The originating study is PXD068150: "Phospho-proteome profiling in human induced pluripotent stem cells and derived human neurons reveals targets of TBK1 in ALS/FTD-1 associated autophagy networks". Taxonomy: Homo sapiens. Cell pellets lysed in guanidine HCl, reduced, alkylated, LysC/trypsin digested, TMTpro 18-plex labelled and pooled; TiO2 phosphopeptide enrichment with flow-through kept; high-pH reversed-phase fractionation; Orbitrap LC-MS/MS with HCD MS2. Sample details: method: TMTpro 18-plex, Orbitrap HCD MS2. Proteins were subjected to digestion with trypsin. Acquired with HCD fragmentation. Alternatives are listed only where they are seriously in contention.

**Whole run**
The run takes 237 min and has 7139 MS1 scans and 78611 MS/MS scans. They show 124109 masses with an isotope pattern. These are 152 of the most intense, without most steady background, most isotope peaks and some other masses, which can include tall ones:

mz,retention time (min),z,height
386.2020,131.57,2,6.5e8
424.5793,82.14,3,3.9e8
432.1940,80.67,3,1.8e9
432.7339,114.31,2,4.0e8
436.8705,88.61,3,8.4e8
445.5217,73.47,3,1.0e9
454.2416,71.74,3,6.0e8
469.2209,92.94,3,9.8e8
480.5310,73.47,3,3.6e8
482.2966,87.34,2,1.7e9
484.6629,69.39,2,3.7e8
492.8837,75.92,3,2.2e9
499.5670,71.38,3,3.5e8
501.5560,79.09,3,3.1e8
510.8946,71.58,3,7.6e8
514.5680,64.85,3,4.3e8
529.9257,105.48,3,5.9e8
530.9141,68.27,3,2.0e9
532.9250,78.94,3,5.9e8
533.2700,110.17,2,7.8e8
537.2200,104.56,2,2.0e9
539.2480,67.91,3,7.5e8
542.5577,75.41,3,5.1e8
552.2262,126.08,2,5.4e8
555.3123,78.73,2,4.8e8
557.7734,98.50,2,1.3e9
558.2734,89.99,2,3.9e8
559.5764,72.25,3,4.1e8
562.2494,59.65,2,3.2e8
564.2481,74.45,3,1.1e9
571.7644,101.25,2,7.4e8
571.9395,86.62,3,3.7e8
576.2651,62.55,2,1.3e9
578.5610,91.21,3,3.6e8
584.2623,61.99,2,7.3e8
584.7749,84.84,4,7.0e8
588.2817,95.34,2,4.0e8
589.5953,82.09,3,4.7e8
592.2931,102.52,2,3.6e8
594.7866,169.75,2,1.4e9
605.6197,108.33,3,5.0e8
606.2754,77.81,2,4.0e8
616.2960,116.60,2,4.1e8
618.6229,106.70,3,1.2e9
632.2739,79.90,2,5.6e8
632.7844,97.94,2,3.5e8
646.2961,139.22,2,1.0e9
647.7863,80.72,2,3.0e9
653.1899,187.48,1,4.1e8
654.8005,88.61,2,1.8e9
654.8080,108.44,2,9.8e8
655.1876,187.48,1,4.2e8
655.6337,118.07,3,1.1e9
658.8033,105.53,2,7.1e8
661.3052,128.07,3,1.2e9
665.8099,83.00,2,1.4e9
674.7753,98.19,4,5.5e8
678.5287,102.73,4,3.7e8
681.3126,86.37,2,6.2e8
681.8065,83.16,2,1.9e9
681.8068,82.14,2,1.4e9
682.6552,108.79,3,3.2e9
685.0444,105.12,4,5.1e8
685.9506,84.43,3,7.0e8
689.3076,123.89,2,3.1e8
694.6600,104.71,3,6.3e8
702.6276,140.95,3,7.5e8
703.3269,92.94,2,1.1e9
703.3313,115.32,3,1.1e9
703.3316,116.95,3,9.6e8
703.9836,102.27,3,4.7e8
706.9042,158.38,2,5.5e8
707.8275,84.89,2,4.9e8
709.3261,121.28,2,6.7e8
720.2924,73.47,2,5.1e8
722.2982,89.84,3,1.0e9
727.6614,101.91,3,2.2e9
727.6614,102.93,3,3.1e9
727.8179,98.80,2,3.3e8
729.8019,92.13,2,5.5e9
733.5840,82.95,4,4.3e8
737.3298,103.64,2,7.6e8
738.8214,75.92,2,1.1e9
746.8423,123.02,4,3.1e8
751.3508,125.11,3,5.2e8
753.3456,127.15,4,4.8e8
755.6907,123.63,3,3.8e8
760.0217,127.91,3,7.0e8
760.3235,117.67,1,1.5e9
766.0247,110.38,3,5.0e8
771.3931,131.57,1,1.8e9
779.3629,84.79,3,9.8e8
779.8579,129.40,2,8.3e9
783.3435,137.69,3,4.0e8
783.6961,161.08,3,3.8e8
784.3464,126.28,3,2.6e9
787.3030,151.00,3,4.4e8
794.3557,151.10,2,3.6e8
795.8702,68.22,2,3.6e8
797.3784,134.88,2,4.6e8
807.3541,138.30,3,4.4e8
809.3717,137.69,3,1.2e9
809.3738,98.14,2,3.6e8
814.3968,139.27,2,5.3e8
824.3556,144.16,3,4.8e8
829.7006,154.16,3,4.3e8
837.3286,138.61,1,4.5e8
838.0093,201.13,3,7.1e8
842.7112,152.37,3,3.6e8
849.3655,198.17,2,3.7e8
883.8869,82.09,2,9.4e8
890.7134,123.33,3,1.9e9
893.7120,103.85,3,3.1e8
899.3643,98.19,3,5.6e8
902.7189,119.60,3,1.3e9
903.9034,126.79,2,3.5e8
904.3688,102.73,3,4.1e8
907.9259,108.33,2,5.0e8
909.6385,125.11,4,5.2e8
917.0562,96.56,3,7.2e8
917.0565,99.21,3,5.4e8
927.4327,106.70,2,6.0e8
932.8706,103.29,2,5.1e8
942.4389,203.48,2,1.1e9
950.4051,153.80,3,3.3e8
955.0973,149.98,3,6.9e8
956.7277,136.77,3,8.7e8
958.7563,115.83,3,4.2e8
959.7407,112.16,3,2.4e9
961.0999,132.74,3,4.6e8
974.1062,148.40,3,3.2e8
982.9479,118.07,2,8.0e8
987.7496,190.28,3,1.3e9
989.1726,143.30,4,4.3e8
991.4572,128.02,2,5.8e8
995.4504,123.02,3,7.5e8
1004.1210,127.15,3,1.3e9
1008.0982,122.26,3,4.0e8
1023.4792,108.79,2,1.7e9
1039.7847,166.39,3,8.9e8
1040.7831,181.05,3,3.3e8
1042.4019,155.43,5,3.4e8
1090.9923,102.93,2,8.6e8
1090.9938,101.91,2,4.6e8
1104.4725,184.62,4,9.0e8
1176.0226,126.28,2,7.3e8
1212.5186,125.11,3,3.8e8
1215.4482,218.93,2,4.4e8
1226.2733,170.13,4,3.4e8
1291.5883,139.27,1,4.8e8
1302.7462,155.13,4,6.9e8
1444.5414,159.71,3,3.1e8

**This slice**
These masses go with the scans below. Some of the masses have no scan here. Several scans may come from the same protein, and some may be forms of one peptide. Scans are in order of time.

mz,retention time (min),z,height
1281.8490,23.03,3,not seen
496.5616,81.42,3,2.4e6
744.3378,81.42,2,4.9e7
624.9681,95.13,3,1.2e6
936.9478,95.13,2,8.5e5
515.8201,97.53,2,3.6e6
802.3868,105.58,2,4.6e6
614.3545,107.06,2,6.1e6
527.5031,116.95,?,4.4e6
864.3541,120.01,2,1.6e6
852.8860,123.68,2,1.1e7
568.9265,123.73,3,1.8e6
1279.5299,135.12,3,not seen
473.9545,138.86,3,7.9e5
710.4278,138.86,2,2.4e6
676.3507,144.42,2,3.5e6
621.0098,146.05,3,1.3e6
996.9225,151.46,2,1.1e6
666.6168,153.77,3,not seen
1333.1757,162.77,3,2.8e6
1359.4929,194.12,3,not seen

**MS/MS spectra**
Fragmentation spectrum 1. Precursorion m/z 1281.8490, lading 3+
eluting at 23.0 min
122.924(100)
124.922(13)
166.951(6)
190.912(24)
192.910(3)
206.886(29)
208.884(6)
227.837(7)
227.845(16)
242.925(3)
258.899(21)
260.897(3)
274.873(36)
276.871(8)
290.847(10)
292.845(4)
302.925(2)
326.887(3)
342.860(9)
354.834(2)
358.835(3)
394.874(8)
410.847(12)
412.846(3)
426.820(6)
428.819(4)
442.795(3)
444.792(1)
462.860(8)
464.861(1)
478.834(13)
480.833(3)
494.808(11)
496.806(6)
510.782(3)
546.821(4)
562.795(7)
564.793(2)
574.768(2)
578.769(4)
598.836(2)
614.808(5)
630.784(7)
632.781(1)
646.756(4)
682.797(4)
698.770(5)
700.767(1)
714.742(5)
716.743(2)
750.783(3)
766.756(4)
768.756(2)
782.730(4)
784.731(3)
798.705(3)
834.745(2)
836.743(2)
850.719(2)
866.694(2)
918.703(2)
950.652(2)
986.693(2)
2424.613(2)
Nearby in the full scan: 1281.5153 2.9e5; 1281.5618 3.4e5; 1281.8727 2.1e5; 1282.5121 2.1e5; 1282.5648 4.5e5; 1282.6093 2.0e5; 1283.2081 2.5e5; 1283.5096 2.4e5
Peptide call: unknown

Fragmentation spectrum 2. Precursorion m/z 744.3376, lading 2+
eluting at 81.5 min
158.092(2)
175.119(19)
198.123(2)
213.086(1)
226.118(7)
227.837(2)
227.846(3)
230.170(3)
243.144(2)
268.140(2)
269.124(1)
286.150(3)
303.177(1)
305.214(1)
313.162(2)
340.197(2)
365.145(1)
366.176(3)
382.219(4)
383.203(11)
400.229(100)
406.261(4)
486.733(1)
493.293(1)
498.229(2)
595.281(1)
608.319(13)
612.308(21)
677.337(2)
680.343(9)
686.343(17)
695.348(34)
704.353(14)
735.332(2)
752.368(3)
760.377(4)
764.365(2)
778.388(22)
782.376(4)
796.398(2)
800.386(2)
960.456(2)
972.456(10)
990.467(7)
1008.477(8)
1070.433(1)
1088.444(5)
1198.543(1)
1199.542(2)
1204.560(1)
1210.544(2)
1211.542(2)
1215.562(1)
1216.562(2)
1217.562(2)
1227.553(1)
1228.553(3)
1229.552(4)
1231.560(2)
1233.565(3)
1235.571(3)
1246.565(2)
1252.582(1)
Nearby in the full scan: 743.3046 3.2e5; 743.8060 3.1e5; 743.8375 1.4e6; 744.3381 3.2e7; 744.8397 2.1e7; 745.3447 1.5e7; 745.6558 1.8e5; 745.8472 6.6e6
Peptide call: (tmtpro)-TSDST(ph)PDPQR
P(correct): 95%
From: Nuclear pore complex protein Nup98-Nup96 (NUP98, P52948)
What each peak is: 158.092 [y_1-NH3]; 175.119 [y_1]; 198.123 [int(PQ-CO)]; 213.086 [int(PD)]; 226.118 [int(PQ)]; 286.150 [y_2-NH3]; 303.177 [y_2]; 305.214 [tag ion]; 382.219 [y_3-H2O]; 383.203 [y_3-NH3]; 400.229 [y_3]; 406.261 [b_1]; 493.293 [b_2]; 498.229 [y_4-NH3]; 595.281 [y_5-NH3]; 608.319 [b_3]; 612.308 [y_5]; 677.337 [b_4-H2O]; 695.348 [b_4]; 735.332 [precursor-H2O^2+]; 778.388 [b_5-H3PO4]; 782.376 [y_7-H3PO4]; 990.467 [b_7-H3PO4]; 1070.433 [b_7-H2O]; 1088.444 [b_7]

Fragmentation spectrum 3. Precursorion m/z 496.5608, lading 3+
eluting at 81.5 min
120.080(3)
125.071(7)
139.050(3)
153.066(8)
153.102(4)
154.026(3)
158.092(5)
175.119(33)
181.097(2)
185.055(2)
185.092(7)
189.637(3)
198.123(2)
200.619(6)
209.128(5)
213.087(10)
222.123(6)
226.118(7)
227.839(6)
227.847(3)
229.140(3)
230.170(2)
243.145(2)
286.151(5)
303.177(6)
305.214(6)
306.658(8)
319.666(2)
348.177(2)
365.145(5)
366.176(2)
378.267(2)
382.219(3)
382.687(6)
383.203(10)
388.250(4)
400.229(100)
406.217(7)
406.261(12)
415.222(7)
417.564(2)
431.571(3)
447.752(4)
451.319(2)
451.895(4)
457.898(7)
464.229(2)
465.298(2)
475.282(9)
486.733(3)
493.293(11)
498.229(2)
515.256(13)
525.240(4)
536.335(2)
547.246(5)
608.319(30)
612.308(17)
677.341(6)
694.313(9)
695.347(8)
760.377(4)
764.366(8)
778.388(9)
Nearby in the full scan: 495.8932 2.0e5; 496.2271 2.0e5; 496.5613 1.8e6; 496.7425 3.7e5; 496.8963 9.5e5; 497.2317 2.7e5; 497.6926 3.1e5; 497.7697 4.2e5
The same neutral mass as scan 2, at another charge and at about the same time. Recurring here: that scan's b_1, b_2, b_3, b_4, y_1, y_2, y_3 and y_5.
Peptide call: (tmtpro)-TSDST(ph)PDPQR
P(correct): 80%
Other candidates: (tmtpro)-TSDS(ph)TPDPQR - 15%
From: Nuclear pore complex protein Nup98-Nup96 (NUP98, P52948)
What each peak is, taking the likeliest candidate: 158.092 [y_1-NH3]; 175.119 [y_1]; 185.092 [int(PD-CO)]; 198.123 [int(PQ-CO)]; 200.619 [y_3^2+]; 213.087 [int(PD)]; 226.118 [int(PQ)]; 286.151 [y_2-NH3]; 303.177 [y_2]; 305.214 [tag ion]; 306.658 [y_5^2+]; 348.177 [y_6-H3PO4^2+]; 378.267 [a_1]; 382.219 [y_3-H2O]; 383.203 [y_3-NH3]; 400.229 [y_3]; 406.261 [b_1]; 465.298 [a_2]; 475.282 [b_2-H2O]; 493.293 [b_2]; 498.229 [y_4-NH3]; 515.256 [y_4]; 608.319 [b_3]; 612.308 [y_5]; 677.341 [b_4-H2O]; 695.347 [b_4]; 778.388 [b_5-H3PO4]

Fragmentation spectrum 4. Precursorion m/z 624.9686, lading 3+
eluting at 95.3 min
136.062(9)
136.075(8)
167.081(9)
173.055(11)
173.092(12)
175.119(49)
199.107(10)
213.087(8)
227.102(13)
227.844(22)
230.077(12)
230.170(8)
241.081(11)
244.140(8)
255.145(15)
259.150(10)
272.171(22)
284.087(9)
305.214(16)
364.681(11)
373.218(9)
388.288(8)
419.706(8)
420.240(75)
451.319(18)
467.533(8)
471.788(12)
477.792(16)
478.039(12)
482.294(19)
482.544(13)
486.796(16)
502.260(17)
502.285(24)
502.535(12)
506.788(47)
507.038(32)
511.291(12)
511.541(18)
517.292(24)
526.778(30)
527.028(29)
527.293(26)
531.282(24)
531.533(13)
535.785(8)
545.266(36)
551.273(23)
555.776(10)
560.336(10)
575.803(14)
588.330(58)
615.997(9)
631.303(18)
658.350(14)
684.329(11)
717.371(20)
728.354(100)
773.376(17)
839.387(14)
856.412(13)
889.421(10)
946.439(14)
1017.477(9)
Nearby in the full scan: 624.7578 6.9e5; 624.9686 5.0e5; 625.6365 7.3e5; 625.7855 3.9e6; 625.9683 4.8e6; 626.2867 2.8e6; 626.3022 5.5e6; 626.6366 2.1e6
Peptide call: (tmtpro)-DPAEGDGAQPEETPR
P(correct): 99%
From: Neutral alpha-glucosidase AB (GANAB, Q14697)
What each peak is: 173.055 [int(GD)]; 175.119 [y_1]; 199.107 [int(TP)]; 227.102 [int(PE)]; 230.077 [int(GDG)]; 255.145 [y_2-NH3]; 272.171 [y_2]; 305.214 [tag ion]; 364.681 [y_6^2+]; 373.218 [y_3]; 419.706 [y_7-H2O^2+]; 420.240 [b_1]; 502.260 [y_4]; 517.292 [b_2]; 560.336 [a_3]; 588.330 [b_3]; 631.303 [y_5]; 717.371 [b_4]; 728.354 [y_6]; 839.387 [y_7-NH3]; 856.412 [y_7]; 889.421 [b_6]; 946.439 [b_7]; 1017.477 [b_8]

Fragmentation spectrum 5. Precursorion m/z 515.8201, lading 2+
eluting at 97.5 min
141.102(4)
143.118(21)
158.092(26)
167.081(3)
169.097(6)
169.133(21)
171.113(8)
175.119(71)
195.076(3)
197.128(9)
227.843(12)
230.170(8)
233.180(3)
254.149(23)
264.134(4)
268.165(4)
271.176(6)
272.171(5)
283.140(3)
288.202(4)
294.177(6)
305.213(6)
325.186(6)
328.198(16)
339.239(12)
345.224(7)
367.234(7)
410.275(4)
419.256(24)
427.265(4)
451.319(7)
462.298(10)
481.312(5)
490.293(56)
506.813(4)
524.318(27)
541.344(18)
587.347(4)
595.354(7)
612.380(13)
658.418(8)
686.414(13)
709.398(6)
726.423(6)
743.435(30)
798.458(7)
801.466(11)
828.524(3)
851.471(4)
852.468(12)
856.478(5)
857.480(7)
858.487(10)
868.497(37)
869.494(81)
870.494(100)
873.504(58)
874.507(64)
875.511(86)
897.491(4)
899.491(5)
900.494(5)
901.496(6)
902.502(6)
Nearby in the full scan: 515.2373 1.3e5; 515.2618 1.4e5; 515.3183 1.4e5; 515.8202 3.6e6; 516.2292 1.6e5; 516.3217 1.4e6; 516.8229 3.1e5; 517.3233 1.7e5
Peptide call: (tmtpro)-NAPVGIR
P(correct): 99%
From: Mitochondrial import inner membrane translocase subunit Tim17-B (TIMM17B, O60830)
What each peak is: 158.092 [y_1-NH3]; 175.119 [y_1]; 254.149 [int(PVG)]; 268.165 [int(APV)]; 271.176 [y_5^2+]; 288.202 [y_2]; 305.213 [tag ion]; 325.186 [int(APVG)]; 328.198 [y_3-NH3]; 345.224 [y_3]; 367.234 [int(PVGI)]; 419.256 [b_1]; 427.265 [y_4-NH3]; 462.298 [a_2]; 490.293 [b_2]; 506.813 [precursor-H2O^2+]; 524.318 [y_5-NH3]; 541.344 [y_5]; 587.347 [b_3]; 595.354 [y_6-NH3]; 612.380 [y_6]; 658.418 [a_4]; 686.414 [b_4]; 743.435 [b_5]

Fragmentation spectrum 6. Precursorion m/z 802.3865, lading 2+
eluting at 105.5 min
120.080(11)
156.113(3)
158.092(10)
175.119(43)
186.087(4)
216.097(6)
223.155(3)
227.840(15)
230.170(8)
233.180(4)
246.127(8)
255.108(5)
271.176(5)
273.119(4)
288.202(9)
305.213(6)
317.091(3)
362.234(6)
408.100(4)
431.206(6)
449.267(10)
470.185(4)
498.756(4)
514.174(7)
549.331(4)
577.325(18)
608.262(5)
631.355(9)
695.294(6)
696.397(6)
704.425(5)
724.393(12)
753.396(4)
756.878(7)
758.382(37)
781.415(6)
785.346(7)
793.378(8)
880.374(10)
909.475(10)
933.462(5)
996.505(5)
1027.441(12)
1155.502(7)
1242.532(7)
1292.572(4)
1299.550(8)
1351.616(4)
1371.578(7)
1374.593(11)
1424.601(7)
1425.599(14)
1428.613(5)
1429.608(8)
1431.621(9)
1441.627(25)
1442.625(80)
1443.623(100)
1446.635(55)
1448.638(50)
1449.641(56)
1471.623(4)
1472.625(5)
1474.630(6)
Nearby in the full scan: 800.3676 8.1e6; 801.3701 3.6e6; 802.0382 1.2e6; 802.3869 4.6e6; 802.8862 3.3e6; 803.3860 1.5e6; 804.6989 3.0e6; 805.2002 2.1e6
Peptide call: (tmtpro)-GSQFGQSC(cam)C(cam)LR
P(correct): 99%
From: Bifunctional glutamate/proline--tRNA ligase (EPRS1, P07814)
What each peak is: 120.080 [immonium F]; 158.092 [y_1-NH3]; 175.119 [y_1]; 255.108 [int(GQS-H2O)]; 271.176 [y_2-NH3]; 273.119 [int(GQS)]; 288.202 [y_2]; 305.213 [tag ion]; 362.234 [b_1]; 408.100 [int(SC(cam)C(cam))]; 431.206 [y_3-NH3]; 449.267 [b_2]; 549.331 [a_3]; 577.325 [b_3]; 608.262 [y_4]; 695.294 [y_5]; 696.397 [a_4]; 724.393 [b_4]; 781.415 [b_5]; 793.378 [precursor-H2O^2+]; 880.374 [y_7]; 909.475 [b_6]; 996.505 [b_7]; 1027.441 [y_8]; 1155.502 [y_9]; 1242.532 [y_10]; 1299.550 [b_9-NH3]

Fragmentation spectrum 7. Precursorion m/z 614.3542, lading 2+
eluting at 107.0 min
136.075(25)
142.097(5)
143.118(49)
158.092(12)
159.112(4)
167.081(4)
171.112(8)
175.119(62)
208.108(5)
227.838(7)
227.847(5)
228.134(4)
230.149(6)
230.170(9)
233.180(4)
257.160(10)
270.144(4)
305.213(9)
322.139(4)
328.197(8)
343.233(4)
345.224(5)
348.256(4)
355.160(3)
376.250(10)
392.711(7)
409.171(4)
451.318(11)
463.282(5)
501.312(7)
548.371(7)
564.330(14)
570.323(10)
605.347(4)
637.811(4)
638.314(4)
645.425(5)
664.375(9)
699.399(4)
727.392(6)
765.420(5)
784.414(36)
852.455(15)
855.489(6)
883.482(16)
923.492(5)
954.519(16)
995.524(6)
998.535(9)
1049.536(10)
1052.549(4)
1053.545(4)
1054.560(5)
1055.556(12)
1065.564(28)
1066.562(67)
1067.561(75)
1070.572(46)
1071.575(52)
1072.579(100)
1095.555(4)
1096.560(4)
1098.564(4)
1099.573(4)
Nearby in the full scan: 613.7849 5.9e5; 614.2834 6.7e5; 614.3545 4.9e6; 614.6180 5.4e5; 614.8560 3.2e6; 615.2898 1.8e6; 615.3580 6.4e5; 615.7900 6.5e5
Peptide call: (tmtpro)-ASTYGVAVR
P(correct): 99%
From: Cingulin (CGN, Q9P2M7)
What each peak is: 136.075 [immonium Y]; 158.092 [y_1-NH3]; 175.119 [y_1]; 228.134 [int(GVA)]; 257.160 [y_2-NH3]; 305.213 [tag ion]; 322.139 [int(TYG)]; 328.197 [y_3-NH3]; 345.224 [y_3]; 348.256 [a_1]; 376.250 [b_1]; 409.171 [int(STYG)]; 463.282 [b_2]; 501.312 [y_5]; 564.330 [b_3]; 605.347 [precursor-H2O^2+]; 664.375 [y_6]; 699.399 [a_4]; 727.392 [b_4]; 765.420 [y_7]; 784.414 [b_5]; 852.455 [y_8]; 855.489 [a_6]; 883.482 [b_6]; 954.519 [b_7]

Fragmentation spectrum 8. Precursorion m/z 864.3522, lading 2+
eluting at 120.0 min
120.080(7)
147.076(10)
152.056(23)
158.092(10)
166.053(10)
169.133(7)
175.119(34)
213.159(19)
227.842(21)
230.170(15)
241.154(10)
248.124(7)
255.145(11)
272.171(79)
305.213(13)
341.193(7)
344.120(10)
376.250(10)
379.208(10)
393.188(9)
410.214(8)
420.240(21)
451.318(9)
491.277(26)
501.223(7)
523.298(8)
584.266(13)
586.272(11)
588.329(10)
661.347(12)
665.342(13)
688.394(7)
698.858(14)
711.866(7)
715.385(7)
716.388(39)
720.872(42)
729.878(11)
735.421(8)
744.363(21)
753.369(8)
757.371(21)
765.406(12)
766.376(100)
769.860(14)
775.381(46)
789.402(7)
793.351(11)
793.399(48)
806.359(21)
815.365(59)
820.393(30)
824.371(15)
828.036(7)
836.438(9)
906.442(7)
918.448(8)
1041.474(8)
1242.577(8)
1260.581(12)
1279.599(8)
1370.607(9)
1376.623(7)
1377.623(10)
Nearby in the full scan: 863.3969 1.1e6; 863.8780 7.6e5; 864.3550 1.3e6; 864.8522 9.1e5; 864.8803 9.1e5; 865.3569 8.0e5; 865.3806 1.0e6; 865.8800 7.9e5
Peptide call: (tmtpro)-ADTS(ph)QEIC(cam)S(ph)PR
P(correct): 65%
Other candidates: (tmtpro)-ADT(ph)SQEIC(cam)S(ph)PR - 30%
From: Nuclear pore complex protein Nup98-Nup96 (NUP98, P52948)
What each peak is, taking the likeliest candidate: 158.092 [y_1-NH3]; 175.119 [y_1]; 255.145 [y_2-NH3]; 272.171 [y_2]; 305.213 [tag ion]; 341.193 [y_3-H3PO4]; 376.250 [b_1]; 491.277 [b_2]; 501.223 [y_4-H3PO4]; 661.347 [b_4-H3PO4]; 789.402 [b_5-H3PO4]; 815.365 [precursor-H3PO4^2+]; 918.448 [b_6-H3PO4]

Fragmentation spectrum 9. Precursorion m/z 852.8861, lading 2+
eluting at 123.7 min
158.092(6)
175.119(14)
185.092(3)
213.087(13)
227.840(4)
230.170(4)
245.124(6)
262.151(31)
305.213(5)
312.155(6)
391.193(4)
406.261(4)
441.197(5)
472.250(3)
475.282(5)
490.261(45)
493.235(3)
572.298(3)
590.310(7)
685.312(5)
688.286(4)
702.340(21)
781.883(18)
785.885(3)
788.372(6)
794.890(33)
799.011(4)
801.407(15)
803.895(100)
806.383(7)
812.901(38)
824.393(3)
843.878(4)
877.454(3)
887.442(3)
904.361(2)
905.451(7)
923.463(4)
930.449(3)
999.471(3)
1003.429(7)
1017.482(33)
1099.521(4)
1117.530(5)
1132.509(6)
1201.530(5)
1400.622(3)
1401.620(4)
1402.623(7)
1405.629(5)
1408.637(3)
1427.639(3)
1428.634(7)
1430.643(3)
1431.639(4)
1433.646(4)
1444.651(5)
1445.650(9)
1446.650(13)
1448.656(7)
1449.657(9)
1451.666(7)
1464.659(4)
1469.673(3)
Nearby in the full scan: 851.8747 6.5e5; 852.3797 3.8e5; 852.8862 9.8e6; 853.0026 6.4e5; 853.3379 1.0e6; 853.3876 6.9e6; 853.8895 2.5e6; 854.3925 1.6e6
Peptide call: (tmtpro)-TS(ph)DSEVPDVESR
P(correct): 99%
From: Protein phosphatase 1 regulatory subunit 21 (PPP1R21, Q6ZMI0)
What each peak is: 158.092 [y_1-NH3]; 175.119 [y_1]; 185.092 [int(PD-CO)]; 213.087 [int(PD)]; 245.124 [y_2-NH3]; 262.151 [y_2]; 305.213 [tag ion]; 312.155 [int(VPD)]; 391.193 [y_3]; 406.261 [b_1]; 441.197 [int(EVPD)]; 472.250 [y_4-H2O]; 475.282 [b_2-H3PO4]; 490.261 [y_4]; 590.310 [b_3-H3PO4]; 685.312 [y_6-NH3]; 688.286 [b_3]; 702.340 [y_6]; 801.407 [y_7]; 803.895 [precursor-H3PO4^2+]; 806.383 [b_5-H3PO4]; 843.878 [precursor-H2O^2+]; 904.361 [b_5]; 905.451 [b_6-H3PO4]; 930.449 [y_8]; 999.471 [y_9-H2O]; 1003.429 [b_6]; 1017.482 [y_9]; 1117.530 [b_8-H3PO4]; 1132.509 [y_10]; 1201.530 [y_11-H3PO4]

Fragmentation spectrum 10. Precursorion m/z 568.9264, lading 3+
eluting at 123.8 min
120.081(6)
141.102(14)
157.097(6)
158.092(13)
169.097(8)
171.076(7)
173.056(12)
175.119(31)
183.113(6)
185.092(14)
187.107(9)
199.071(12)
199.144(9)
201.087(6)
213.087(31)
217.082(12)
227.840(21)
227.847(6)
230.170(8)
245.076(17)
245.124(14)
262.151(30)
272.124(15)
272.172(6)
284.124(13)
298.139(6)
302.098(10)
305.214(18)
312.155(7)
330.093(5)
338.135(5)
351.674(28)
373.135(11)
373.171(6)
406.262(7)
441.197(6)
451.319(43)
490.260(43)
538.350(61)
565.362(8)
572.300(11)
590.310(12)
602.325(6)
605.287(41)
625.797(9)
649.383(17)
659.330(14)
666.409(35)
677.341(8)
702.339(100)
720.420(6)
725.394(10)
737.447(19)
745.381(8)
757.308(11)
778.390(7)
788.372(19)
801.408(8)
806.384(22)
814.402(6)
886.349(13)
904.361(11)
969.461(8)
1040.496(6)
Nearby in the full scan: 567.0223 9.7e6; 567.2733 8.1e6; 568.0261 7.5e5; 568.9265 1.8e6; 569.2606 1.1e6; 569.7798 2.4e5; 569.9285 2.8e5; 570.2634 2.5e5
The same neutral mass as scan 9, in a different charge state and at about the same time. The peaks in common include scan 9's b_1, b_5, y_1, y_2, y_4, y_6 and y_7.
Peptide call: (tmtpro)-TS(ph)DSEVPDVESR
P(correct): 98%
From: Protein phosphatase 1 regulatory subunit 21 (PPP1R21, Q6ZMI0)
What each peak is: 158.092 [y_1-NH3]; 175.119 [y_1]; 245.124 [y_2-NH3]; 262.151 [y_2]; 305.214 [tag ion]; 312.155 [int(VPD)]; 351.674 [y_6^2+]; 406.262 [b_1]; 441.197 [int(EVPD)]; 490.260 [y_4]; 590.310 [b_3-H3PO4]; 605.287 [y_5]; 677.341 [b_4-H3PO4]; 702.339 [y_6]; 757.308 [b_4-H2O]; 801.408 [y_7]; 806.384 [b_5-H3PO4]; 886.349 [b_5-H2O]; 904.361 [b_5]

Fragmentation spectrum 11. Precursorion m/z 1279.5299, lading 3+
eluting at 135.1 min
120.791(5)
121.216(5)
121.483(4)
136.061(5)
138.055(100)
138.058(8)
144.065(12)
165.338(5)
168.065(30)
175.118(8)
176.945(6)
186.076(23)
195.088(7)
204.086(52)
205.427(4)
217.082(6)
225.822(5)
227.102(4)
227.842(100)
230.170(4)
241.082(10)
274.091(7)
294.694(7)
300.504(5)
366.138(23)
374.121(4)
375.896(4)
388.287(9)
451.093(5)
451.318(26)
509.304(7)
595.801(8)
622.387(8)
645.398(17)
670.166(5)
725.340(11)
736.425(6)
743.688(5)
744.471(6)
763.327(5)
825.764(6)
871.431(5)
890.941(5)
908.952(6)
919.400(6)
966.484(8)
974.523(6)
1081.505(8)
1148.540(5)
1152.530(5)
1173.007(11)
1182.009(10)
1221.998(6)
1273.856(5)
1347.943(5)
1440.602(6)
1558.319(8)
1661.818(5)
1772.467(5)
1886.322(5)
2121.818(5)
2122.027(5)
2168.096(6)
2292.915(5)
Peptide call: (tmtpro)-GFINDDDDEDEGEEDEGSDSGDSEDDVGHK(tmtpro)
P(correct): 90%
From: Transcription elongation factor SPT6 (SUPT6H, Q7KZ85)
What each peak is: 294.694 [y_2^2+]; 451.318 [y_1]; 509.304 [b_2]; 595.801 [y_8^2+]; 622.387 [b_3]; 645.398 [y_3]; 725.340 [y_11^2+]; 736.425 [b_4]; 744.471 [y_4]; 919.400 [y_15^2+]; 966.484 [b_6]; 974.523 [y_6]; 1081.505 [b_7]; 1273.856 [precursor-NH3^3+]; 1440.602 [b_10]

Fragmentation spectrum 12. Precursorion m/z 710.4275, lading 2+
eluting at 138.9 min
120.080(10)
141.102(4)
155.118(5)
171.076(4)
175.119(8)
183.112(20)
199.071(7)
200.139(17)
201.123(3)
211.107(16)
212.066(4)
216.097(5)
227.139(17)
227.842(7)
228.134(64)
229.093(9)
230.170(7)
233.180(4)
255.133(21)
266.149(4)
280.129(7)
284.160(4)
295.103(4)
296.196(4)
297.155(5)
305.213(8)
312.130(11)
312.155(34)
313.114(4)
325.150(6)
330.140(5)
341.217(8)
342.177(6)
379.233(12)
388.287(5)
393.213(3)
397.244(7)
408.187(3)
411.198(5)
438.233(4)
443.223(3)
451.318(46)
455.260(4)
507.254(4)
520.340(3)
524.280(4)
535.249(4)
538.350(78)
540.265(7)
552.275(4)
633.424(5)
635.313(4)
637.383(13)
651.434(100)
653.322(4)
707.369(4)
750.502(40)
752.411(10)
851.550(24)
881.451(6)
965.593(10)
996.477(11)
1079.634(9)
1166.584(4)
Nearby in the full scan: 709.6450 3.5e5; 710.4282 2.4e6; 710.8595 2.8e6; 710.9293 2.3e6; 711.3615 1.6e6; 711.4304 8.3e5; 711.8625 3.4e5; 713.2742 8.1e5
Peptide call: LNLNNTVLSK(tmtpro)
P(correct): 99%
From: Bifunctional glutamate/proline--tRNA ligase (EPRS1, P07814)
What each peak is: 183.112 [int(TV-H2O)]; 200.139 [a_2]; 201.123 [int(TV)]; 211.107 [b_2-NH3]; 216.097 [int(NT)]; 228.134 [b_2]; 229.093 [int(NN)]; 305.213 [tag ion]; 312.130 [int(NNT-H2O)]; 330.140 [int(NNT)]; 341.217 [b_3]; 342.177 [int(NLN)]; 438.233 [b_4-NH3]; 443.223 [int(LNNT)]; 451.318 [y_1]; 455.260 [b_4]; 520.340 [y_2-H2O]; 538.350 [y_2]; 552.275 [b_5-NH3]; 633.424 [y_3-H2O]; 651.434 [y_3]; 653.322 [b_6-NH3]; 750.502 [y_4]; 851.550 [y_5]; 965.593 [y_6]; 1079.634 [y_7]

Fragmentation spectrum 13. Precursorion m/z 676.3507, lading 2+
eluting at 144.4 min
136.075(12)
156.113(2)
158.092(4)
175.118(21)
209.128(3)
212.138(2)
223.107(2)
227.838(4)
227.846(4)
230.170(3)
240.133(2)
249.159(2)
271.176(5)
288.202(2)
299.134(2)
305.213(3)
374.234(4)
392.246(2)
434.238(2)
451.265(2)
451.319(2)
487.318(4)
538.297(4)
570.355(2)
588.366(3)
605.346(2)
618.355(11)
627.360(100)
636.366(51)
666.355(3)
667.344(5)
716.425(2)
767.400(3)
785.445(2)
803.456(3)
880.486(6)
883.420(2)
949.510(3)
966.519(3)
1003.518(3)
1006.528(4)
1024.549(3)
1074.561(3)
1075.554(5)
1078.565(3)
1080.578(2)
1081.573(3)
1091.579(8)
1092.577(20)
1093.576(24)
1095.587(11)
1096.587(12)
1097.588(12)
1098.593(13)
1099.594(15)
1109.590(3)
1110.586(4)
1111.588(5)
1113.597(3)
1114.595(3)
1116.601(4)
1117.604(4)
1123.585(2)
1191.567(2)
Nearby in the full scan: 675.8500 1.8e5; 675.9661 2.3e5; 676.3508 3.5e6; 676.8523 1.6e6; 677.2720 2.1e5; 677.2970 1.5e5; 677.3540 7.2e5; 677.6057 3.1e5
Peptide call: (tmtpro)-S(ph)LTQSYLR
P(correct): 99%
From: Nuclear pore complex protein Nup98-Nup96 (NUP98, P52948)
What each peak is: 136.075 [immonium Y]; 158.092 [y_1-NH3]; 175.118 [y_1]; 271.176 [y_2-NH3]; 288.202 [y_2]; 305.213 [tag ion]; 434.238 [y_3-NH3]; 451.265 [y_3]; 487.318 [b_2-H3PO4]; 538.297 [y_4]; 588.366 [b_3-H3PO4]; 627.360 [precursor-H3PO4^2+]; 666.355 [y_5]; 667.344 [precursor-H2O^2+]; 716.425 [b_4-H3PO4]; 767.400 [y_6]; 803.456 [b_5-H3PO4]; 880.486 [y_7]; 883.420 [b_5-H2O]; 966.519 [b_6-H3PO4]

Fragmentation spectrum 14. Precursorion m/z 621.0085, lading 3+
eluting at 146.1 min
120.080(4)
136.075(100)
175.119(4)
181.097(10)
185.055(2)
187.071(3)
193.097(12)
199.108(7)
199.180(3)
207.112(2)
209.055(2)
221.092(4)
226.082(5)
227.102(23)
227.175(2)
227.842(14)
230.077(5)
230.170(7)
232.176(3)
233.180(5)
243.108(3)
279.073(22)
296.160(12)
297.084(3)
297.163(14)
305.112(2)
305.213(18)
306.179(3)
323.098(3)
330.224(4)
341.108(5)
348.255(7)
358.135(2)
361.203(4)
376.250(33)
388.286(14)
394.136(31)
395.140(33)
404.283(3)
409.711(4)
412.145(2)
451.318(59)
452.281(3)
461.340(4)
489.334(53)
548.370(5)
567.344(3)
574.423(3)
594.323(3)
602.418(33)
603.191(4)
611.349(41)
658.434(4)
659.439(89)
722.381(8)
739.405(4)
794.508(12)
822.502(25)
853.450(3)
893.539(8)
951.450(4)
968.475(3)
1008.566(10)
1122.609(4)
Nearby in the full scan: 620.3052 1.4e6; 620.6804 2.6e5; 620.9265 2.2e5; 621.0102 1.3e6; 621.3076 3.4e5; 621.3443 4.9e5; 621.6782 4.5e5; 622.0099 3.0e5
Peptide call: (tmtpro)-ALLGYADNQC(cam)K(tmtpro)
P(correct): 99%
From: Glyoxalase domain-containing protein 4 (GLOD4, Q9HC38)
What each peak is: 136.075 [immonium Y]; 187.071 [int(AD)]; 193.097 [int(GY-CO)]; 199.180 [int(LL-CO)]; 221.092 [int(GY)]; 227.175 [int(LL)]; 230.077 [int(DN)]; 243.108 [int(NQ)]; 305.213 [tag ion]; 306.179 [y_2^2+]; 348.255 [a_1]; 358.135 [int(DNQ)]; 376.250 [b_1]; 451.318 [y_1]; 461.340 [a_2]; 489.334 [b_2]; 574.423 [a_3]; 594.323 [y_2-NH3]; 602.418 [b_3]; 611.349 [y_2]; 659.439 [b_4]; 722.381 [y_3-NH3]; 739.405 [y_3]; 794.508 [a_5]; 822.502 [b_5]; 853.450 [y_4]; 893.539 [b_6]; 951.450 [y_5-NH3]; 968.475 [y_5]; 1008.566 [b_7]; 1122.609 [b_8]

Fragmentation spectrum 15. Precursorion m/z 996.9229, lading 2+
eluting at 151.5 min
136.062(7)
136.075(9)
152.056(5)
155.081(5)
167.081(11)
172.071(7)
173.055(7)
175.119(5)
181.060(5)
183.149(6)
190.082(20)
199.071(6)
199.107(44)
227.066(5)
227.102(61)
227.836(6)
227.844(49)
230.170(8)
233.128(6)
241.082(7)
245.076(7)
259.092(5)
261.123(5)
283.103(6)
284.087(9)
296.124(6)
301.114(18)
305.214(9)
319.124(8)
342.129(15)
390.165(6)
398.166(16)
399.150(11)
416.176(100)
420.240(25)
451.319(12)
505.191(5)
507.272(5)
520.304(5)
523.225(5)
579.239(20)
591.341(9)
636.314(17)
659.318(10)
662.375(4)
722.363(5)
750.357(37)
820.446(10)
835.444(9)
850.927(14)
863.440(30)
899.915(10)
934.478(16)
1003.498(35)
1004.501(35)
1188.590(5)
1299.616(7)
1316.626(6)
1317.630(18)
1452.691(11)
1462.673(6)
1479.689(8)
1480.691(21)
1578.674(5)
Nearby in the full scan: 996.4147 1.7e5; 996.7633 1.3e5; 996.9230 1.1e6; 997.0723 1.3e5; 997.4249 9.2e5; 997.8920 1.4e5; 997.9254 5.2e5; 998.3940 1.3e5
Peptide call: (tmtpro)-DSENLASPS(ph)EYPENG
P(correct): 55%
Other candidates: (tmtpro)-DSENLAS(ph)PSEYPENG - 40%
From: Nuclear pore complex protein Nup98-Nup96 (NUP98, P52948)
What each peak is, taking the likeliest candidate: 136.075 [immonium Y]; 172.071 [y_2-H2O]; 173.055 [y_2-NH3]; 190.082 [y_2]; 199.107 [int(PE-CO)]; 227.102 [int(PE)]; 233.128 [int(YP-CO)]; 261.123 [int(YP)]; 301.114 [y_3-H2O]; 305.214 [tag ion]; 319.124 [y_3]; 390.165 [int(EYP)]; 398.166 [y_4-H2O]; 399.150 [y_4-NH3]; 416.176 [y_4]; 420.240 [b_1]; 507.272 [b_2]; 579.239 [y_5]; 636.314 [b_3]; 722.363 [a_4]; 750.357 [b_4]; 835.444 [a_5]; 863.440 [b_5]; 934.478 [b_6]; 1003.498 [b_7-H2O]; 1004.501 [b_7-H2O isotope]; 1316.626 [b_10-H3PO4]; 1479.689 [b_11-H3PO4]

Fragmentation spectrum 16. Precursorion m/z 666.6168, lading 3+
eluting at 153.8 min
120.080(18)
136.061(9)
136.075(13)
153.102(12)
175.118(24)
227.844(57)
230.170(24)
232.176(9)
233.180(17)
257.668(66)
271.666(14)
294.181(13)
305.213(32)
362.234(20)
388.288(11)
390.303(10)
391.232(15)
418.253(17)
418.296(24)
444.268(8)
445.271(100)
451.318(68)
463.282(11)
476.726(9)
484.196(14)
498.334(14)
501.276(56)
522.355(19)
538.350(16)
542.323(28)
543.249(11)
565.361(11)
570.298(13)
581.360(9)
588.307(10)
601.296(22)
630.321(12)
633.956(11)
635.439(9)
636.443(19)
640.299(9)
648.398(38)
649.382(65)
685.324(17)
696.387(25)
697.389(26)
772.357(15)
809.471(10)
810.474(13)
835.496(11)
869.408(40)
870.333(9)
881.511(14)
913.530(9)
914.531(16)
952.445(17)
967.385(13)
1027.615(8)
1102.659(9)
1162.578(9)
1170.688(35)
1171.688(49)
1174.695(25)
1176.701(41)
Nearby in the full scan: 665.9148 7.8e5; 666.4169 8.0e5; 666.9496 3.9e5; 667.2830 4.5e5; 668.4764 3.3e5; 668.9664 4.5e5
Peptide call: (tmtpro)-GT(ph)PPLT(ph)PSDS(ph)PQTR
P(correct): 95%
From: Zinc finger CCHC domain-containing protein 8 (ZCCHC8, Q6NZY4)
What each peak is: 175.118 [y_1]; 305.213 [tag ion]; 362.234 [b_1]; 445.271 [b_2-H3PO4]; 484.196 [y_8^2+]; 501.276 [y_4]; 542.323 [b_3-H3PO4]; 543.249 [b_2]; 570.298 [y_5-H3PO4]; 633.956 [precursor-H3PO4^3+]; 640.299 [b_3]; 685.324 [y_6-H3PO4]; 772.357 [y_7-H3PO4]; 869.408 [y_8-H3PO4]; 870.333 [y_7]; 967.385 [y_8]

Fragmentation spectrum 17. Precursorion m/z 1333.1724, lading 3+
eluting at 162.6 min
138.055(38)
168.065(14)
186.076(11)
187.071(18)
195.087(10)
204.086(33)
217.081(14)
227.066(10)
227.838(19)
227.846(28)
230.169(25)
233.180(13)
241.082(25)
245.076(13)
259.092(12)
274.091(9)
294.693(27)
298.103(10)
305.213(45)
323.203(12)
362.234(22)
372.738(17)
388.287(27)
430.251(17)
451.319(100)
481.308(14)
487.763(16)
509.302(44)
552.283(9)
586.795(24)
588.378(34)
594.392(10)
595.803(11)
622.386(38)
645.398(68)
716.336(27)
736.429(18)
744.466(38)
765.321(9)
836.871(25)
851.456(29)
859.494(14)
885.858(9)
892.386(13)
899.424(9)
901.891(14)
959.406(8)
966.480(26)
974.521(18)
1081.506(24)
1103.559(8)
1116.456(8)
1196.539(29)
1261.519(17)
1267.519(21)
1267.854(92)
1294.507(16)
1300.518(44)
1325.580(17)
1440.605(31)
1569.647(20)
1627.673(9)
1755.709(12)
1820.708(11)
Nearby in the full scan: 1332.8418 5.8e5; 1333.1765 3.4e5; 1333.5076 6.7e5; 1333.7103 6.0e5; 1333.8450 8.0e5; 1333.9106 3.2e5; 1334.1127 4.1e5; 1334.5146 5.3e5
Peptide call: (tmtpro)-GFINDDDDEDEGEEDEGS(ph)DSGDS(ph)EDDVGHK(tmtpro) as its M+1 isotope
P(correct): 65%
Other candidates: (tmtpro)-GFINDDDDEDEGEEDEGS(ph)DS(ph)GDSEDDVGHK(tmtpro) as its M+1 isotope - 35%
From: Transcription elongation factor SPT6 (SUPT6H, Q7KZ85)
What each peak is, taking the likeliest candidate: 187.071 [int(EG)]; 195.087 [int(GH)]; 217.081 [int(DE-CO)]; 227.066 [int(DE-H2O)]; 241.082 [int(EE-H2O)]; 245.076 [int(DE)]; 259.092 [int(EE)]; 294.693 [y_2^2+]; 305.213 [tag ion]; 323.203 [y_3^2+]; 362.234 [b_1]; 372.738 [y_4^2+]; 430.251 [y_5^2+]; 451.319 [y_1]; 481.308 [a_2]; 487.763 [y_6^2+]; 509.302 [b_2]; 552.283 [y_7^2+]; 586.795 [y_8-H3PO4^2+]; 588.378 [y_2]; 594.392 [a_3]; 622.386 [b_3]; 645.398 [y_3]; 716.336 [y_11-H3PO4^2+]; 736.429 [b_4]; 744.466 [y_4]; 765.321 [y_11^2+]; 851.456 [b_5]; 859.494 [y_5]; 885.858 [y_14-H3PO4^2+]; 966.480 [b_6]; 974.521 [y_6]; 1081.506 [b_7]; 1103.559 [y_7]; 1196.539 [b_8]; 1325.580 [b_9]; 1440.605 [b_10]; 1569.647 [b_11]; 1755.709 [b_13]

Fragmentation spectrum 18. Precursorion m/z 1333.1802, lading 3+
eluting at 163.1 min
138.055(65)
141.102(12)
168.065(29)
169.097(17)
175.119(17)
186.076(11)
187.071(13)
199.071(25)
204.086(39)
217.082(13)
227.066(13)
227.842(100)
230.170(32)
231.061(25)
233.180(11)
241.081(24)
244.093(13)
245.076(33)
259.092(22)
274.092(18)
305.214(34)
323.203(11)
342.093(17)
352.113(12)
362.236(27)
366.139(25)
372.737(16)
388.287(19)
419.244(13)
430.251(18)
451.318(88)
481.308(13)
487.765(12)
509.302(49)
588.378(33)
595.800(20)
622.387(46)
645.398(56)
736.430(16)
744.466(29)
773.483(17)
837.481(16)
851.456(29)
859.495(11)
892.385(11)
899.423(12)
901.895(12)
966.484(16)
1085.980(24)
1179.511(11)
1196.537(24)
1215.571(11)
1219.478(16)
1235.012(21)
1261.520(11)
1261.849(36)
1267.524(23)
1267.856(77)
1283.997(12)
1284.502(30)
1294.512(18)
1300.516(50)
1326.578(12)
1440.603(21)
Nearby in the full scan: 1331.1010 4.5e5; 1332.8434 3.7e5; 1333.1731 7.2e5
Peptide call: (tmtpro)-GFINDDDDEDEGEEDEGS(ph)DS(ph)GDSEDDVGHK(tmtpro) as its M+1 isotope
P(correct): 65%
Other candidates: (tmtpro)-GFINDDDDEDEGEEDEGSDS(ph)GDS(ph)EDDVGHK(tmtpro) as its M+1 isotope - 15%; (tmtpro)-GFINDDDDEDEGEEDEGS(ph)DSGDS(ph)EDDVGHK(tmtpro) as its M+1 isotope - 15%
From: Transcription elongation factor SPT6 (SUPT6H, Q7KZ85)
What each peak is, taking the likeliest candidate: 305.214 [tag ion]; 323.203 [y_3^2+]; 362.236 [b_1]; 372.737 [y_4^2+]; 430.251 [y_5^2+]; 451.318 [y_1]; 481.308 [a_2]; 487.765 [y_6^2+]; 509.302 [b_2]; 588.378 [y_2]; 595.800 [y_8^2+]; 622.387 [b_3]; 645.398 [y_3]; 736.430 [b_4]; 744.466 [y_4]; 851.456 [b_5]; 859.495 [y_5]; 966.484 [b_6]; 1179.511 [b_8-NH3]; 1196.537 [b_8]; 1440.603 [b_10]

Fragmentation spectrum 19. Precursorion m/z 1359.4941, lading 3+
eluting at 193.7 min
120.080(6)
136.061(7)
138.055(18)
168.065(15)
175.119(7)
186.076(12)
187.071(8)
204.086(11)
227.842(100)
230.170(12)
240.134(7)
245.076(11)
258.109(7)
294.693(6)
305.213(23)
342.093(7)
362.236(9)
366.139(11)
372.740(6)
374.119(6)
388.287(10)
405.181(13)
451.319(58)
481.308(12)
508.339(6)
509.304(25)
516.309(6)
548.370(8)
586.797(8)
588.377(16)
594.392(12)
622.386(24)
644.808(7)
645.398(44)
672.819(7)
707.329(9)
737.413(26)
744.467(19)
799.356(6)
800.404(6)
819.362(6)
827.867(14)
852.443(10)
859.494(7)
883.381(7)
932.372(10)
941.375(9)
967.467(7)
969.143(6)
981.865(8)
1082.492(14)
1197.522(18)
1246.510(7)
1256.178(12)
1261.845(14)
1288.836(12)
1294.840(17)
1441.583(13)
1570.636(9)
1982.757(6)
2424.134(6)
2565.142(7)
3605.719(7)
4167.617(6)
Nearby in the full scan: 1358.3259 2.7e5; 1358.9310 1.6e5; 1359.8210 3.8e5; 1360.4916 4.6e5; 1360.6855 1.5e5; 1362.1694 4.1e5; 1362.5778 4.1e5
Peptide call: (tmtpro)-GFINDDDDEDEGEEDEGS(ph)DS(ph)GDS(ph)EDDVGHK(tmtpro)
P(correct): 40%
From: Transcription elongation factor SPT6 (SUPT6H, Q7KZ85), if the peptide is right
What each peak is: 120.080 [immonium F]; 294.693 [y_2^2+]; 305.213 [tag ion]; 362.236 [b_1]; 372.740 [y_4^2+]; 374.119 [int(EDE)]; 451.319 [y_1]; 481.308 [a_2]; 509.304 [b_2]; 586.797 [y_8-H3PO4^2+]; 588.377 [y_2]; 594.392 [a_3]; 622.386 [b_3]; 645.398 [y_3]; 672.819 [y_10-H3PO4^2+]; 744.467 [y_4]; 859.494 [y_5]; 1982.757 [b_15-NH3]

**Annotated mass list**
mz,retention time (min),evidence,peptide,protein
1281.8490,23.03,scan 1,no label,-
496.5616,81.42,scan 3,(tmtpro)-TSDST(ph)PDPQR (site uncertain),NUP98
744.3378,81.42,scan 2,(tmtpro)-TSDST(ph)PDPQR,NUP98
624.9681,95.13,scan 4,(tmtpro)-DPAEGDGAQPEETPR,GANAB
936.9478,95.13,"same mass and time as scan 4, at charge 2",(tmtpro)-DPAEGDGAQPEETPR,GANAB
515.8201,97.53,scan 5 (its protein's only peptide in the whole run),(tmtpro)-NAPVGIR,TIMM17B (rests on one peptide)
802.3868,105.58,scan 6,(tmtpro)-GSQFGQSC(cam)C(cam)LR,EPRS1
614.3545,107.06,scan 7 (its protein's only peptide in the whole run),(tmtpro)-ASTYGVAVR,CGN (rests on one peptide)
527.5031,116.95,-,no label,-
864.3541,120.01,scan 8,(tmtpro)-ADTS(ph)QEIC(cam)S(ph)PR (site uncertain),NUP98
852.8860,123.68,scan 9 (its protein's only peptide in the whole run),(tmtpro)-TS(ph)DSEVPDVESR,PPP1R21 (rests on one peptide)
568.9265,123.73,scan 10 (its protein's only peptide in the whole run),(tmtpro)-TS(ph)DSEVPDVESR,PPP1R21 (rests on one peptide)
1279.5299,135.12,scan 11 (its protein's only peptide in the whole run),(tmtpro)-GFINDDDDEDEGEEDEGSDSGDSEDDVGHK(tmtpro),SUPT6H (rests on one peptide)
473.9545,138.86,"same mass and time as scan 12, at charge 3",LNLNNTVLSK(tmtpro),EPRS1
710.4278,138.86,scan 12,LNLNNTVLSK(tmtpro),EPRS1
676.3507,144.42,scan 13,(tmtpro)-S(ph)LTQSYLR,NUP98
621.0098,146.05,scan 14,(tmtpro)-ALLGYADNQC(cam)K(tmtpro),GLOD4
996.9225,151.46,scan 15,(tmtpro)-DSENLASPS(ph)EYPENG (site uncertain),NUP98
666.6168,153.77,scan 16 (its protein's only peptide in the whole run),(tmtpro)-GT(ph)PPLT(ph)PSDS(ph)PQTR,ZCCHC8 (rests on one peptide)
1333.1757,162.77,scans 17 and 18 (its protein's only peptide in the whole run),(tmtpro)-GFINDDDDEDEGEEDEGS(ph)DS(ph)GDSEDDVGHK(tmtpro) as its M+1 isotope (site uncertain),SUPT6H (rests on one peptide)
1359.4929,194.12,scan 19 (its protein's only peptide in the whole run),(tmtpro)-GFINDDDDEDEGEEDEGS(ph)DS(ph)GDS(ph)EDDVGHK(tmtpro) (only a guess),"SUPT6H, if the peptide is right (rests on one peptide)"

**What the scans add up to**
- Scans 2, 3, 8, 13 and 15: 4 peptides of Nuclear pore complex protein Nup98-Nup96 (NUP98, P52948). These scans cover residues 617-631, 1020-1030, 1768-1777 and 1803-1810 of its 1817 residues.
- Scans 6 and 12: 2 peptides of Bifunctional glutamate/proline--tRNA ligase (EPRS1, P07814). These scans cover residues 329-339 and 426-435 of its 1512 residues.